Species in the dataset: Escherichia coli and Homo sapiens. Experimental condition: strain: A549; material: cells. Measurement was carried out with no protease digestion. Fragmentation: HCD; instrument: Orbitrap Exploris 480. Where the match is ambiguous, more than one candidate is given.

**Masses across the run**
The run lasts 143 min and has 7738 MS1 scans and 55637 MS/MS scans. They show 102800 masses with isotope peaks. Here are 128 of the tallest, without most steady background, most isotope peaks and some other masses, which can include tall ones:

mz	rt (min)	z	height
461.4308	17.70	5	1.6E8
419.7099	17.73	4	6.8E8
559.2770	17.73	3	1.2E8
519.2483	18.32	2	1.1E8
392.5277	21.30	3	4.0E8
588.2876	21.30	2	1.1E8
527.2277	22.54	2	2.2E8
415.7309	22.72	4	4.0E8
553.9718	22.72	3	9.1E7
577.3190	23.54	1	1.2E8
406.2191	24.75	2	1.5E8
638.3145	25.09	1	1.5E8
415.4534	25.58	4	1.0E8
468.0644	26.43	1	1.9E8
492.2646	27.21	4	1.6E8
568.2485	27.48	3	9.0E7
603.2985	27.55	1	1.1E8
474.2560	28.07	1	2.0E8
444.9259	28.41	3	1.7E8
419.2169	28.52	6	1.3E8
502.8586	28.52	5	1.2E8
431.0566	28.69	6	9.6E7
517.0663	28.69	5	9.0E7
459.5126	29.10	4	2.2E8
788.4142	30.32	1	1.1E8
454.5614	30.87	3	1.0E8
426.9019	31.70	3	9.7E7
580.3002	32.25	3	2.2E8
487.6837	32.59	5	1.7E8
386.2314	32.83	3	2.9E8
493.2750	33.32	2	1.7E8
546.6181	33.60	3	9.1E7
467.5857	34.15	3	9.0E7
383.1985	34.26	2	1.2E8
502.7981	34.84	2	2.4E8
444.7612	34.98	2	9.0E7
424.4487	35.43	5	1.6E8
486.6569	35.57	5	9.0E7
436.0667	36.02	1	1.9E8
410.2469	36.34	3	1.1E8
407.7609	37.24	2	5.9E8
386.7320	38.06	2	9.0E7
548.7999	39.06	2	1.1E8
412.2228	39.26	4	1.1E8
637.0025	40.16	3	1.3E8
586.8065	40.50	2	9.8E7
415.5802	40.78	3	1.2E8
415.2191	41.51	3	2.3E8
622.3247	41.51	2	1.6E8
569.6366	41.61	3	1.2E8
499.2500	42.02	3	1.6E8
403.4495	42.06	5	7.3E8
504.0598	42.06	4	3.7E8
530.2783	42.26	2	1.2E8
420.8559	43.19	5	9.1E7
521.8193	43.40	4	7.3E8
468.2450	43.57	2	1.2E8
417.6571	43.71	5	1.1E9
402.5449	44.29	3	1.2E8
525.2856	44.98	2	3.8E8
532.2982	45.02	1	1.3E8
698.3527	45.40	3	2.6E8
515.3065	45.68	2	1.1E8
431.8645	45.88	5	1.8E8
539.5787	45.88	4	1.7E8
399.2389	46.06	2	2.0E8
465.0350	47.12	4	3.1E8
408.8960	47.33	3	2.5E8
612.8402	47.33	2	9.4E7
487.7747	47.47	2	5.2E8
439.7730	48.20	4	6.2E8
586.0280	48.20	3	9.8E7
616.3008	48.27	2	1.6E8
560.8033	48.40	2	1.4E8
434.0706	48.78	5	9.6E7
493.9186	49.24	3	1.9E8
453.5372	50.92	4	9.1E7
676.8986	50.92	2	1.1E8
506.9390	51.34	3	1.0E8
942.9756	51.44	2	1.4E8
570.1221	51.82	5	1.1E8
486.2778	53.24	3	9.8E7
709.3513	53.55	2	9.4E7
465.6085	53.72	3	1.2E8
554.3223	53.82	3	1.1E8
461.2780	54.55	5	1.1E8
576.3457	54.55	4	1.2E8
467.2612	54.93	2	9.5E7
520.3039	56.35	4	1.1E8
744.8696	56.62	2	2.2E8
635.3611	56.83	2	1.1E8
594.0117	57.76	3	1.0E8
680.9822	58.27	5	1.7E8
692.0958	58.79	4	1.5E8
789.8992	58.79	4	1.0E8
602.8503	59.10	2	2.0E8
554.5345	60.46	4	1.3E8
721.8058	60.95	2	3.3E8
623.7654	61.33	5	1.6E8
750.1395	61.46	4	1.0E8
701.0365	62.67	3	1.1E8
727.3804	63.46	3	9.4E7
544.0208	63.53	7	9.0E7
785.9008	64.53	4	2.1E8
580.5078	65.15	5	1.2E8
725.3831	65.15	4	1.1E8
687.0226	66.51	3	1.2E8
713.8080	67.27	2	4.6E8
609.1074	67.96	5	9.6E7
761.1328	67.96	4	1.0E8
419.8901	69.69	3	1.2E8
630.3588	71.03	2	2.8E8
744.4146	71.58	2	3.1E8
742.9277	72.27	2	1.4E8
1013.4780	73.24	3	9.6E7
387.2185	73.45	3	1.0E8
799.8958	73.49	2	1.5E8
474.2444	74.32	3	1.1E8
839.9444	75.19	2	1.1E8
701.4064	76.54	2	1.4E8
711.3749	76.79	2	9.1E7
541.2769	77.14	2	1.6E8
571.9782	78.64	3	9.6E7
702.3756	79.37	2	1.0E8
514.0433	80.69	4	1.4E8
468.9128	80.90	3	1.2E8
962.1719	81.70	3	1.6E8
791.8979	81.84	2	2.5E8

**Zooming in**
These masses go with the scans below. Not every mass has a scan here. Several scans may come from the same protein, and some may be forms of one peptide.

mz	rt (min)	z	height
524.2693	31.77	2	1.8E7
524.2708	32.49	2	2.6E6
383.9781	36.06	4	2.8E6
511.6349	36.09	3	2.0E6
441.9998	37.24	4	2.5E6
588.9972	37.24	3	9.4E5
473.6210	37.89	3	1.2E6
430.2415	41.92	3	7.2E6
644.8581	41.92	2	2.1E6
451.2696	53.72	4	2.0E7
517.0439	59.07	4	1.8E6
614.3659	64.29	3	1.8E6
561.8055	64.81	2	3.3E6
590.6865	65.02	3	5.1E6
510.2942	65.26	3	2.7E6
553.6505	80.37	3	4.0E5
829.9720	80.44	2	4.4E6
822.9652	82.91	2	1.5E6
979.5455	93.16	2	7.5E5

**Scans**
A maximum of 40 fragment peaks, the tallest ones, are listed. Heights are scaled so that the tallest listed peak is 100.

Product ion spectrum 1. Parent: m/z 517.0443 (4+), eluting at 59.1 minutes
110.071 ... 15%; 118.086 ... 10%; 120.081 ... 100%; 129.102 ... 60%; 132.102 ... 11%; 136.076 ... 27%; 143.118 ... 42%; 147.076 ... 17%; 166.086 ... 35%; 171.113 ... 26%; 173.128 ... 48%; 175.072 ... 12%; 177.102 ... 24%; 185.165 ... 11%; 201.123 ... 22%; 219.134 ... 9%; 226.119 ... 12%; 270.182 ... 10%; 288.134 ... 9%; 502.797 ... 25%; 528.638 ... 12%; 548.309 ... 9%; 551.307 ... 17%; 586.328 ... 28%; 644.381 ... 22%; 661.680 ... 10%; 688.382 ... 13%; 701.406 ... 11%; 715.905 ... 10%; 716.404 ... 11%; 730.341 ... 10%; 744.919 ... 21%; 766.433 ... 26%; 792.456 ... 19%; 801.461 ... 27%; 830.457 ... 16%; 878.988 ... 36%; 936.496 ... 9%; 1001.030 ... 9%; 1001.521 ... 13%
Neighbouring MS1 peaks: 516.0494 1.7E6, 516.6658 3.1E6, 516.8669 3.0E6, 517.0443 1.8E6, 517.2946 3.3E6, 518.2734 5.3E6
Fragment assignments: 166.086 (y1+), 551.307 (b4+), 644.381 (b11++), 801.461 (b15++), 792.456 (b15-H2O++), 110.071 (imm H), 120.081 (imm F)
Match: REKHPDGKILIIGGSIANF, 0.60
Protein: ATP-citrate synthase (ACLY, P53396), if the peptide is right

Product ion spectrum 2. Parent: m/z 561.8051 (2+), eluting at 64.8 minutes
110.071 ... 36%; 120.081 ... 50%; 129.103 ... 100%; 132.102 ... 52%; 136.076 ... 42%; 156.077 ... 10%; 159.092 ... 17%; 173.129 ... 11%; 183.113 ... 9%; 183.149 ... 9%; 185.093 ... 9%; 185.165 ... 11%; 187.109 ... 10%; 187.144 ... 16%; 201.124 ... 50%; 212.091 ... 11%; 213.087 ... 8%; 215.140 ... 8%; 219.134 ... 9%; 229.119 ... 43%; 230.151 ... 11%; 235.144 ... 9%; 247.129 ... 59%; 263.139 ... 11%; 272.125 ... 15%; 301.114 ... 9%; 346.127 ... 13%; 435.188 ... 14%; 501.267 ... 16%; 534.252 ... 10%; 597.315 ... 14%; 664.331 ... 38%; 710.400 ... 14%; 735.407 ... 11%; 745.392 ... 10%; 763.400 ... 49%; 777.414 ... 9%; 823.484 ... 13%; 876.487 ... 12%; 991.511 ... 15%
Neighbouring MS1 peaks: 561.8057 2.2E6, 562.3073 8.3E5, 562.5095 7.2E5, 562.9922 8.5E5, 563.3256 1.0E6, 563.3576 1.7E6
Fragment assignments: 132.102 (y1+), 247.129 (y2+), 230.151 (b2+), 501.267 (b5+), 664.331 (b6+), 763.400 (b7+), 876.487 (b8+), 991.511 (b9+), 229.119 (y2-H2O+), 745.392 (b7-H2O+), 735.407 (a7+), 235.144 (int. VY-CO), 263.139 (int. VY), 272.125 (int. DGV), 435.188 (int. DGVY), 136.076 (imm Y)
Match: TKDGVYVLDL, 0.99
Protein: ATP-citrate synthase (ACLY, P53396)

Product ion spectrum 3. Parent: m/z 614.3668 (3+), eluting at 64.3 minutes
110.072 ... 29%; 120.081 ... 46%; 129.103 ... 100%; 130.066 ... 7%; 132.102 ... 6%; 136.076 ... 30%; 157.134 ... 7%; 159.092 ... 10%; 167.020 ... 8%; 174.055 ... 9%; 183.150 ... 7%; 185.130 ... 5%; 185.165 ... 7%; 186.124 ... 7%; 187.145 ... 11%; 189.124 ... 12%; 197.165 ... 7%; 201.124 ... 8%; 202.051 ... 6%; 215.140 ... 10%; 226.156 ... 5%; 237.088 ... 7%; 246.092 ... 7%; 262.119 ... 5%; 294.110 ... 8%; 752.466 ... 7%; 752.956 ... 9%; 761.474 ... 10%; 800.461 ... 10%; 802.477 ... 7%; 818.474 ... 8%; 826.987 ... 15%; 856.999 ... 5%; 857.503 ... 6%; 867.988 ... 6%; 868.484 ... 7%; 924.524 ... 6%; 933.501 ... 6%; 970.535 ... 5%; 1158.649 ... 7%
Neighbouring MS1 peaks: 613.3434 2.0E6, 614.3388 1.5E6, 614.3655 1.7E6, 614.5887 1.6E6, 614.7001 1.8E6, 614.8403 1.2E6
Fragment assignments: 189.124 (y2+), 933.501 (y8+), 1158.649 (y10+), 800.461 (y14++), 856.999 (y15++), 761.474 (b13++), 826.987 (b14++), 752.466 (b13-H2O++), 752.956 (b13-NH3++), 818.474 (b14-NH3++), 159.092 (imm W), 857.503 (y15++ iso1)
Match: KLTLLNPKGRIWTMVA, 0.90
Protein: ATP-citrate synthase (ACLY, P53396)

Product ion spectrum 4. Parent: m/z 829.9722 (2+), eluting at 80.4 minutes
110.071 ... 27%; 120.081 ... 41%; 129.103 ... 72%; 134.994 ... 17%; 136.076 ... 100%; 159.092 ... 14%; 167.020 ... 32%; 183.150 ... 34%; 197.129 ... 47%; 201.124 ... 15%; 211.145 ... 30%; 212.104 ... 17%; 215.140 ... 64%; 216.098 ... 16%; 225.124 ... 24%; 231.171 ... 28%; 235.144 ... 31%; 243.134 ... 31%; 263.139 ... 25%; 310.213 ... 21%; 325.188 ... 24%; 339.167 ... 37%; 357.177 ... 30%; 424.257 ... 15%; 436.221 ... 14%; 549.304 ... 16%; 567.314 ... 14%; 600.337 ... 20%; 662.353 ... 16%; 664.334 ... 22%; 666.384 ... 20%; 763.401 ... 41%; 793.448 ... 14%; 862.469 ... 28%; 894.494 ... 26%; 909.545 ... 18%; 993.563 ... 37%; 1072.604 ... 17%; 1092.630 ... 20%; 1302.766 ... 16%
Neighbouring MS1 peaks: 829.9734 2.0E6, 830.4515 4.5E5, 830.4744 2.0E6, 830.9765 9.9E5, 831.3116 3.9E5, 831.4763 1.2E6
Fragment assignments: 231.171 (y2+), 793.448 (y7+), 894.494 (y8+), 993.563 (y9+), 1092.630 (y10+), 1302.766 (y12+), 243.134 (b2+), 357.177 (b3+), 567.314 (b5+), 666.384 (b6+), 225.124 (b2-H2O+), 339.167 (b3-H2O+), 436.221 (b4-H2O+), 549.304 (b5-H2O+), 215.140 (a2+), 183.150 (int. PL-CO), 201.124 (int. VT), 211.145 (int. PL), 212.104 (int. NP), 235.144 (int. VY-CO), 263.139 (int. VY), 310.213 (int. PLV), 325.188 (int. INP), 424.257 (int. NPLV), 136.076 (imm Y)
Match: EINPLVVTKDGVYVL, 0.99
Protein: ATP-citrate synthase (ACLY, P53396)

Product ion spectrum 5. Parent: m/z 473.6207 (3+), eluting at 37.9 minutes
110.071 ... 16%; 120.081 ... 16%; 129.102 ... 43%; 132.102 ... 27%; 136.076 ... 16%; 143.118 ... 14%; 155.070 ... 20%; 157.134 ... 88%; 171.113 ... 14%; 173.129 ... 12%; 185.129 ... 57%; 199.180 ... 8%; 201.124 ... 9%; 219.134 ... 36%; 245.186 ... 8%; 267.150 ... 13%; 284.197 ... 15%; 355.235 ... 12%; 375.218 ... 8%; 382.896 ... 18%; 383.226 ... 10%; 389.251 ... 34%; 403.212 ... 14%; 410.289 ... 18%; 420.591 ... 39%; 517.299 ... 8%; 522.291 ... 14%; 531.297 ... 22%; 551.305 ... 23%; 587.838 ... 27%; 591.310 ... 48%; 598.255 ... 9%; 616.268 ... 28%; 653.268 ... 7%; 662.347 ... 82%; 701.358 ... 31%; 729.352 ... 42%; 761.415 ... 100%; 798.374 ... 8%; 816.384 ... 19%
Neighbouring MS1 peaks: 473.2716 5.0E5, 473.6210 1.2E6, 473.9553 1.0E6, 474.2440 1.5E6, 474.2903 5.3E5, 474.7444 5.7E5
Fragment assignments: 132.102 (y1+), 245.186 (y2+), 551.305 (b4+), 531.297 (b9++), 587.838 (b10++), 267.150 (b4-H2O++), 522.291 (b9-H2O++), 110.071 (imm H)
Match: REKHPDGKILII, 0.90
Protein: ATP-citrate synthase (ACLY, P53396)

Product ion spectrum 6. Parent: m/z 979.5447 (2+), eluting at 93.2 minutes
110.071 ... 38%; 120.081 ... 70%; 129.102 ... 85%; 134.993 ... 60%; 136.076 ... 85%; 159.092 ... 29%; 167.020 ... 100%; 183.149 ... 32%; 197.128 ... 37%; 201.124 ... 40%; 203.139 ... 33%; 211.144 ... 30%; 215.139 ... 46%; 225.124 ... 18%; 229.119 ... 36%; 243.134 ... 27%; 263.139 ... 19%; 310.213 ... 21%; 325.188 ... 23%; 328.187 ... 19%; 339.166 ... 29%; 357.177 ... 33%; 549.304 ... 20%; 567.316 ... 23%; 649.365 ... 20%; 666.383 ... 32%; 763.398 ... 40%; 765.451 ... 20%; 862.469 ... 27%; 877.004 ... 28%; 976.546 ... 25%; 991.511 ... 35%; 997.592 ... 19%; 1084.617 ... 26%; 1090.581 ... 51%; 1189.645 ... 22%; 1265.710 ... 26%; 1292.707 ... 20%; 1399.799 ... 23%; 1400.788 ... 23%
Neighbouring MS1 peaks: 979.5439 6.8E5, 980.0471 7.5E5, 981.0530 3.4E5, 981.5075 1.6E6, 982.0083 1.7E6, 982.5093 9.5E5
Against scan 4, the neutral mass is about 299.14 Da heavier. Shared peaks include scan 4's b2+, b3+, b5+ and b6+. Shifted by that mass: that scan's y9+ to 1292.707 (y12+ here).
Fragment assignments: 203.139 (y2+), 1292.707 (y12+), 243.134 (b2+), 357.177 (b3+), 567.316 (b5+), 666.383 (b6+), 765.451 (b7+), 1265.710 (b12+), 225.124 (b2-H2O+), 339.166 (b3-H2O+), 549.304 (b5-H2O+), 215.139 (a2+), 310.213 (int. PLV), 325.188 (int. INP), 328.187 (int. VLD), 136.076 (imm Y)
Match: EINPLVVTKDGVYVLDLA, 0.90
Protein: ATP-citrate synthase (ACLY, P53396)

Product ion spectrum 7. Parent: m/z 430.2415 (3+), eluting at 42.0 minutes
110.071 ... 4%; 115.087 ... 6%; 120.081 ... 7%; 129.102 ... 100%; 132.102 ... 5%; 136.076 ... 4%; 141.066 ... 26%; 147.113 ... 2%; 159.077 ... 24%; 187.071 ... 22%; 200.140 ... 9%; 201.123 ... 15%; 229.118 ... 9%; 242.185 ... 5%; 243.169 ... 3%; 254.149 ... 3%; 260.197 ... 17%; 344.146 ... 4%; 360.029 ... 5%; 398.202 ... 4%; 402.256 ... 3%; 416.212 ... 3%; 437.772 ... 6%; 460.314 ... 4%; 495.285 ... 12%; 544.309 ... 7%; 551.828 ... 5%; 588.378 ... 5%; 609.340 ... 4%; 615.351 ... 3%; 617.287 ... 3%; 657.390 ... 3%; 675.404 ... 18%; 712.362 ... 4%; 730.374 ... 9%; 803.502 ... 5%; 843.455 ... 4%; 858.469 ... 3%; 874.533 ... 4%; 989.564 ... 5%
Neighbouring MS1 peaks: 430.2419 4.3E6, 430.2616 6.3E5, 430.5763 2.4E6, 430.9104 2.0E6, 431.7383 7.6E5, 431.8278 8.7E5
Fragment assignments: 132.102 (y1+), 260.197 (y2+), 460.314 (y4+), 588.378 (y6+), 675.404 (y7+), 803.502 (y8+), 402.256 (y8++), 874.533 (y9+), 437.772 (y9++), 989.564 (y10+), 495.285 (y10++), 551.828 (y11++), 609.340 (y12++), 187.071 (b2+), 242.185 (y2-H2O+), 243.169 (y2-NH3+), 657.390 (y7-H2O+), 159.077 (a2+), 344.146 (int. DLD)
Match: ADLDAKSGASLKL, 0.99
Protein: ATP-citrate synthase (ACLY, P53396)

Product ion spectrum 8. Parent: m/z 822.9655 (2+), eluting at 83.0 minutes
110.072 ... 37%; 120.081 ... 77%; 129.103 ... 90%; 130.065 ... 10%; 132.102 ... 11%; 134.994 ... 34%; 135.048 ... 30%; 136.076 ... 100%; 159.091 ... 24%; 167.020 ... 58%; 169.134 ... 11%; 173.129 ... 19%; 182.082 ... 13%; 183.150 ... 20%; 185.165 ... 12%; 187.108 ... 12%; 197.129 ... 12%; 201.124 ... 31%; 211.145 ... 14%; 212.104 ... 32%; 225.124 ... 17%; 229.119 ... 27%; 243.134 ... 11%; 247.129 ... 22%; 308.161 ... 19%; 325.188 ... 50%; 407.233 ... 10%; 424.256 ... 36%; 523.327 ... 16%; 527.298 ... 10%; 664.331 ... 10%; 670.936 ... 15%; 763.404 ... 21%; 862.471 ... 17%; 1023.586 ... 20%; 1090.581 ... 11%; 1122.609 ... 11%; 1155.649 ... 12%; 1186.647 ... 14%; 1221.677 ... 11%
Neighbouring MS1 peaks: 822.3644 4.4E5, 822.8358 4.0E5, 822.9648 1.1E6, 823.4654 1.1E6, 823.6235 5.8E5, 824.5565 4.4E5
Relative to scan 2, this peptide measures about 522.32 Da heavier. The peaks in common include that scan's y1+ and y2+. Moved by the same mass: scan 2's b5+ to 1023.586 (b10+ here), b6+ to 1186.647 (b11+ here).
Fragment assignments: 132.102 (y1+), 247.129 (y2+), 1122.609 (y10+), 1221.677 (y11+), 212.104 (b2+), 325.188 (b3+), 424.256 (b4+), 523.327 (b5+), 1023.586 (b10+), 1186.647 (b11+), 229.119 (y2-H2O+), 308.161 (b3-NH3+), 407.233 (b4-NH3+), 136.076 (imm Y)
Match: NPLVVTKDGVYVLDL, 0.99
Protein: ATP-citrate synthase (ACLY, P53396)

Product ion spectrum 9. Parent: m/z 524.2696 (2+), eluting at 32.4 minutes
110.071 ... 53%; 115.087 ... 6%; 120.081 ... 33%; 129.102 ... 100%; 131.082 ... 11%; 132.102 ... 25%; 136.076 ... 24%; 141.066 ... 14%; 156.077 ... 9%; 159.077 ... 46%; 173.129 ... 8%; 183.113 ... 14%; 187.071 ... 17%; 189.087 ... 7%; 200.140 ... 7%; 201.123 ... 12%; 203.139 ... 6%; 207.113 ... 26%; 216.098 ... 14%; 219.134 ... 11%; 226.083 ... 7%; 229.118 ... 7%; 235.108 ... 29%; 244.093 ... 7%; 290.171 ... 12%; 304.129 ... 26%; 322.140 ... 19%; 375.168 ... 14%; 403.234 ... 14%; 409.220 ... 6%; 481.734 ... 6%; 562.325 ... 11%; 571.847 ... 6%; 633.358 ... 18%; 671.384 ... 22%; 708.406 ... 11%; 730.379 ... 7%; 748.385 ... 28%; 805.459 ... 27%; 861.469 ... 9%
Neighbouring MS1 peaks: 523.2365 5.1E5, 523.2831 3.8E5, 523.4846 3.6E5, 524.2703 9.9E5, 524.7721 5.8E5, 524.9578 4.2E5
Compared with scan 7, the neutral mass is about 241.18 Da lighter. The peaks in common include scan 7's b2+ and y1+. Shifted by that mass: that scan's y4+ to 219.134 (y2+ here), y8+ to 562.325 (y6+ here), y9+ to 633.358 (y7+ here), y10+ to 748.385 (y8+ here).
Fragment assignments: 132.102 (y1+), 219.134 (y2+), 290.171 (y3+), 562.325 (y6+), 633.358 (y7+), 748.385 (y8+), 861.469 (y9+), 187.071 (b2+), 201.123 (y2-H2O+), 730.379 (y8-H2O+), 159.077 (a2+), 216.098 (int. SGA)
Match: ADLDAKSGASL, 0.99
Protein: ATP-citrate synthase (ACLY, P53396)

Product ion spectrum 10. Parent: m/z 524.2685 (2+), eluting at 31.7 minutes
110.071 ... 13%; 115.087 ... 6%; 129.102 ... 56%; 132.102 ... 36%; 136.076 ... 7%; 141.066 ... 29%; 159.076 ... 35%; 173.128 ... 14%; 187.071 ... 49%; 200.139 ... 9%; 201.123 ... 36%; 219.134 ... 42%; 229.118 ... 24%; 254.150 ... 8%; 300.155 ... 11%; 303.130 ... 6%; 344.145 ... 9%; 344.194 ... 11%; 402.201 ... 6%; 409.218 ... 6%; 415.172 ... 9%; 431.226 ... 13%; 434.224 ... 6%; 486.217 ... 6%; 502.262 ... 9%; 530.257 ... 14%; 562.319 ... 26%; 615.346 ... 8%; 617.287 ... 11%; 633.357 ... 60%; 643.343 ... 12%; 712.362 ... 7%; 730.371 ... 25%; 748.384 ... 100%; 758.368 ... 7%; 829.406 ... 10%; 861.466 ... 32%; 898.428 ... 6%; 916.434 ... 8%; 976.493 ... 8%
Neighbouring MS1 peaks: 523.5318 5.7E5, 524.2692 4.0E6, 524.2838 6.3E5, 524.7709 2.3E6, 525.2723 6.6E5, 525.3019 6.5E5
Same precursor as scan 9. Recurring here: that scan's b2+, y1+, y2+, y6+, y7+, y8+ and y9+.
Fragment assignments: 132.102 (y1+), 219.134 (y2+), 434.224 (y5+), 562.319 (y6+), 633.357 (y7+), 748.384 (y8+), 861.466 (y9+), 976.493 (y10+), 187.071 (b2+), 300.155 (b3+), 486.217 (b5+), 758.368 (b8+), 829.406 (b9+), 916.434 (b10+), 201.123 (y2-H2O+), 615.346 (y7-H2O+), 730.371 (y8-H2O+), 898.428 (b10-H2O+), 159.076 (a2+), 200.139 (int. AK), 229.118 (int. DL), 303.130 (int. SGAS), 344.145 (int. DLD), 344.194 (int. AKSG), 402.201 (int. DAKS)
Match: ADLDAKSGASL, 0.99
Protein: ATP-citrate synthase (ACLY, P53396)

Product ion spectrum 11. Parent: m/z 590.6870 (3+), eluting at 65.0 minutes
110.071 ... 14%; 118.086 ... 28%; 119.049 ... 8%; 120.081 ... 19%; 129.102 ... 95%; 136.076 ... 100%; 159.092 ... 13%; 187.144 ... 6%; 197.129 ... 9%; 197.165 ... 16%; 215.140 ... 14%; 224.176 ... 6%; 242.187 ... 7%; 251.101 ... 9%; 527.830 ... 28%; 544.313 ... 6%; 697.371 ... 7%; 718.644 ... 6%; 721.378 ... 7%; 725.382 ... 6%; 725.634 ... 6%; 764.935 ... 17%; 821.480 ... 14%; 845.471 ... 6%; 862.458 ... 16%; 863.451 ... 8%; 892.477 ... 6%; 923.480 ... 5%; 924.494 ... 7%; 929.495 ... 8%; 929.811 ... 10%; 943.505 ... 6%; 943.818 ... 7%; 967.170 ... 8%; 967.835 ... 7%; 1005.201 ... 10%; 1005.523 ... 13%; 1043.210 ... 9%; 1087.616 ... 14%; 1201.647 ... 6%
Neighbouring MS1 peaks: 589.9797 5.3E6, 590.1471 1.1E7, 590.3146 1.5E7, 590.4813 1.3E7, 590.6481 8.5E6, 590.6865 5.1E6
Compared with scan 3, this peptide measures about 71.04 Da lighter. Moved by the same mass, divided by the ion's charge: scan 3's y2+ to 118.086 (y1+ here), y8+ to 862.458 (y7+ here), y10+ to 1087.616 (y9+ here), y14++ to 764.935 (y13++ here), y15++ to 821.480 (y14++ here).
Fragment assignments: 118.086 (y1+), 862.458 (y7+), 1087.616 (y9+), 544.313 (y9++), 1201.647 (y10+), 764.935 (y13++), 821.480 (y14++), 242.187 (b2+), 224.176 (b2-H2O+), 159.092 (imm W)
Match: KLTLLNPKGRIWTMV, 0.90
Protein: ATP-citrate synthase (ACLY, P53396)

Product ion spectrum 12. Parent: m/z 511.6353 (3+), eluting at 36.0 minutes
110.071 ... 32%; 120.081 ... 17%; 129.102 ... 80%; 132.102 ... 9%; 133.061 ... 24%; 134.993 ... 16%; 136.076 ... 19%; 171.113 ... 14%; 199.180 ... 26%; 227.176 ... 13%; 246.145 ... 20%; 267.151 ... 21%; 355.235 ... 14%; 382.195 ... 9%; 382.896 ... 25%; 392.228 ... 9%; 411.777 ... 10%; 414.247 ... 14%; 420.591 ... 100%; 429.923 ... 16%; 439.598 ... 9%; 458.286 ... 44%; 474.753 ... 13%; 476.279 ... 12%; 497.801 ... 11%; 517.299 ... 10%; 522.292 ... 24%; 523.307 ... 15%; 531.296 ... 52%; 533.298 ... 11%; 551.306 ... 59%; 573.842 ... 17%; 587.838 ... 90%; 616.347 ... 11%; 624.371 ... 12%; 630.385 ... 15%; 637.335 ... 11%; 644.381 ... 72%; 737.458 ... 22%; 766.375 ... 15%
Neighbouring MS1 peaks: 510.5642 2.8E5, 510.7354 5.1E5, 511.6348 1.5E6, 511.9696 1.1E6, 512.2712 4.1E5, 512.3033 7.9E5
Relative to scan 5, this peptide measures about 114.04 Da heavier. Shared peaks include scan 5's b4+, b9++ and b10++. Moved by the same mass: that scan's y1+ to 246.145 (y3+ here).
Fragment assignments: 133.061 (y2+), 246.145 (y3+), 624.371 (y12++), 414.247 (b3+), 551.306 (b4+), 382.195 (b6++), 474.753 (b8++), 531.296 (b9++), 587.838 (b10++), 644.381 (b11++), 533.298 (b4-H2O+), 267.151 (b4-H2O++), 522.292 (b9-H2O++), 523.307 (a4+), 171.113 (int. IG), 199.180 (int. IL-CO), 227.176 (int. IL), 110.071 (imm H)
Match: REKHPDGKILIIGG, 0.99
Protein: ATP-citrate synthase (ACLY, P53396)

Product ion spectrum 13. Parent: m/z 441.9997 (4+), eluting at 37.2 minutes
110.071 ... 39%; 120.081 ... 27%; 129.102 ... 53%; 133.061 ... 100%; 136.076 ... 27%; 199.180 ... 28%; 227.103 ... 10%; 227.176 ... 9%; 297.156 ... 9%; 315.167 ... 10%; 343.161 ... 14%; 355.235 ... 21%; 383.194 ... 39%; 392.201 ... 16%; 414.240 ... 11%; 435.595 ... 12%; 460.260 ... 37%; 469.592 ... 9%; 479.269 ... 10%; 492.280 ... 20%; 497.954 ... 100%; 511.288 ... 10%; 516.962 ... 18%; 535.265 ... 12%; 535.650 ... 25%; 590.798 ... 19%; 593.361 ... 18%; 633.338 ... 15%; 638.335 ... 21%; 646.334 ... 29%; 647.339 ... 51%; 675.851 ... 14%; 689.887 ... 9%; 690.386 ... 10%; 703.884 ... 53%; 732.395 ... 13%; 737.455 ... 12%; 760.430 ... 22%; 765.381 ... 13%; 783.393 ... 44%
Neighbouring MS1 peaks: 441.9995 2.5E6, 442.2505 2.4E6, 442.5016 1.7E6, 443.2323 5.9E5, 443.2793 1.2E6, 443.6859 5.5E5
Compared with scan 12, this peptide measures about 232.09 Da heavier. The peaks in common include that scan's y2+. Moved by the same mass, divided by the ion's charge: that scan's b3+ to 646.334 (b5+ here), b4+ to 783.393 (b6+ here), b8++ to 590.798 (b10++ here), b9++ to 647.339 (b11++ here), b10++ to 703.884 (b12++ here).
Fragment assignments: 133.061 (y2+), 646.334 (b5+), 783.393 (b6+), 392.201 (b6++), 590.798 (b10++), 647.339 (b11++), 703.884 (b12++), 469.592 (b12+++), 760.430 (b13++), 765.381 (b6-H2O+), 383.194 (b6-H2O++), 638.335 (b11-H2O++), 199.180 (int. IL-CO), 227.176 (int. IL), 511.288 (int. PDGKI), 110.071 (imm H)
Match: MTREKHPDGKILIIGG, 0.90
Protein: ATP-citrate synthase (ACLY, P53396)

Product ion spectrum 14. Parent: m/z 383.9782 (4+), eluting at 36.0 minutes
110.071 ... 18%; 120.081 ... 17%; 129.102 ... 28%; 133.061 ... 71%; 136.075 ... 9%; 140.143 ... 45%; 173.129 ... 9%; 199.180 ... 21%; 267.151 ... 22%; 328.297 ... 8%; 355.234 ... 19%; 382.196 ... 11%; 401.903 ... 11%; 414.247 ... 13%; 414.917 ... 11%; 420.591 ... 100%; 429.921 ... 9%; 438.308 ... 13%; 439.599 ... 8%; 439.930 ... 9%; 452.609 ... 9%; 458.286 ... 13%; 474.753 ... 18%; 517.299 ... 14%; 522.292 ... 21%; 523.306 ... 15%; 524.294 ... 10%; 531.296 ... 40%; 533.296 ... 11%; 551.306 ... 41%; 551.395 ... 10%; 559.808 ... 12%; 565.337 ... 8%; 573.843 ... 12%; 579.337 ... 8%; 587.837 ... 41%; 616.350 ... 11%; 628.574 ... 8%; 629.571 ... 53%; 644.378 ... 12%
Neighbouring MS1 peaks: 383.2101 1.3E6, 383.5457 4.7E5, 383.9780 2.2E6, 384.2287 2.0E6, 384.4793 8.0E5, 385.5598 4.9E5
Same neutral mass as scan 12, at another charge and at about the same time. Recurring here: scan 12's b3+, b4+, b6++, b8++, b9++, b10++, b11++ and y2+.
Fragment assignments: 133.061 (y2+), 414.247 (b3+), 551.306 (b4+), 382.196 (b6++), 474.753 (b8++), 531.296 (b9++), 587.837 (b10++), 644.378 (b11++), 429.921 (b11+++), 533.296 (b4-H2O+), 267.151 (b4-H2O++), 522.292 (b9-H2O++), 523.306 (a4+), 110.071 (imm H)
Match: REKHPDGKILIIGG, 0.99
Protein: ATP-citrate synthase (ACLY, P53396)

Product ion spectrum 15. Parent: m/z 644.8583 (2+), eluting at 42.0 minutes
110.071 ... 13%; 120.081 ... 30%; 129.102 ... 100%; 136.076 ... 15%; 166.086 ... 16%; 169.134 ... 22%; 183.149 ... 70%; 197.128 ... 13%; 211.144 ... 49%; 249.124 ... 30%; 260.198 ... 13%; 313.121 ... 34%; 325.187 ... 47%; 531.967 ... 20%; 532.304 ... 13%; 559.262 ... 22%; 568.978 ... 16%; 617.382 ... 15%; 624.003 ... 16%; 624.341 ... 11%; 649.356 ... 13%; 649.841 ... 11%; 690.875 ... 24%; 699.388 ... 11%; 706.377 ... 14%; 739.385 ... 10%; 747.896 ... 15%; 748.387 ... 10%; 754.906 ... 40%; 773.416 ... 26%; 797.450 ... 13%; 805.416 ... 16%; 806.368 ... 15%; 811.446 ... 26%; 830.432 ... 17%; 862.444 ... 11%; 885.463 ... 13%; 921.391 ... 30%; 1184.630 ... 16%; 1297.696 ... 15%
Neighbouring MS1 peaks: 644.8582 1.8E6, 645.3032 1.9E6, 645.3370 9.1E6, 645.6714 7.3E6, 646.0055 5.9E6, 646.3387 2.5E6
Fragment assignments: 260.198 (y2+)
Match: ADLDAKSGASLKL, 0.60
Protein: ATP-citrate synthase (ACLY, P53396), if the peptide is right

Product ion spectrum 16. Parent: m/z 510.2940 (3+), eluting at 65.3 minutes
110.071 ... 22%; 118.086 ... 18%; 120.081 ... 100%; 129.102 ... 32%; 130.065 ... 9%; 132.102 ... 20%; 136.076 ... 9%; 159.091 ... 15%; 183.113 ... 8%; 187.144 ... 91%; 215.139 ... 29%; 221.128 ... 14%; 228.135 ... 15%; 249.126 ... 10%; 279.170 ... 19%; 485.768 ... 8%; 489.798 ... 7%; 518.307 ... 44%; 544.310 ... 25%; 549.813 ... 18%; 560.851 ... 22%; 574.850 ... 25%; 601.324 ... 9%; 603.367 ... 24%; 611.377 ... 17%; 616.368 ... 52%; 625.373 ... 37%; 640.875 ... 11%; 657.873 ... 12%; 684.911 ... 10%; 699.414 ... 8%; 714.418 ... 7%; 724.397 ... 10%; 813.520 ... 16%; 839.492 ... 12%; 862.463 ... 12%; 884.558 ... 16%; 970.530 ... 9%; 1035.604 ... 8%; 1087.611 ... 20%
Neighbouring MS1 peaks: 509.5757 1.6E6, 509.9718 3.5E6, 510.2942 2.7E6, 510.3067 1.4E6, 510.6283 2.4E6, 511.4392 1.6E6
Relative to scan 11, this peptide measures about 241.18 Da lighter. Shared peaks include scan 11's y1+, y7+, y9+ and y9++.
Fragment assignments: 118.086 (y1+), 249.126 (y2+), 862.463 (y7+), 1087.611 (y9+), 544.310 (y9++), 601.324 (y10++), 657.873 (y11++), 714.418 (y12++), 215.139 (b2+), 640.875 (b11++), 187.144 (a2+), 159.091 (imm W)
Match: TLLNPKGRIWTMV, 0.99
Protein: ATP-citrate synthase (ACLY, P53396)

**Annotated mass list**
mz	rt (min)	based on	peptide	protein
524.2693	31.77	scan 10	ADLDAKSGASL	ACLY
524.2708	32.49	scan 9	ADLDAKSGASL	ACLY
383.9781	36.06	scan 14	REKHPDGKILIIGG	ACLY
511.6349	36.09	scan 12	REKHPDGKILIIGG	ACLY
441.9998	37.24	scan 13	MTREKHPDGKILIIGG	ACLY
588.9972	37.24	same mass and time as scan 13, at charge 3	MTREKHPDGKILIIGG	ACLY
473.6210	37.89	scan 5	REKHPDGKILII	ACLY
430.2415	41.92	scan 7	ADLDAKSGASLKL	ACLY
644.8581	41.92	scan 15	ADLDAKSGASLKL (uncertain)	ACLY, if the peptide is right
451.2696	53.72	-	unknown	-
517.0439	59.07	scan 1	REKHPDGKILIIGGSIANF (uncertain)	ACLY, if the peptide is right
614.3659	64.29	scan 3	KLTLLNPKGRIWTMVA	ACLY
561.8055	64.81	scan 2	TKDGVYVLDL	ACLY
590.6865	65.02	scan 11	KLTLLNPKGRIWTMV	ACLY
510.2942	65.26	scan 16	TLLNPKGRIWTMV	ACLY
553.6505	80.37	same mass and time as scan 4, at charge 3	EINPLVVTKDGVYVL	ACLY
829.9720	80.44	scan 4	EINPLVVTKDGVYVL	ACLY
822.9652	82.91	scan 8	NPLVVTKDGVYVLDL	ACLY
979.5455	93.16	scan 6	EINPLVVTKDGVYVLDLA	ACLY

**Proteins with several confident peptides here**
- Scans 2, 3, 4, 5, 6, 7, 8, 9, 10, 11, 12, 13, 14 and 16: 12 peptides of ATP-citrate synthase (ACLY, P53396). These scans cover residues 201-218, 254-280 and 327-342 of its 1101 residues. Scans 1 and 15 may belong here too.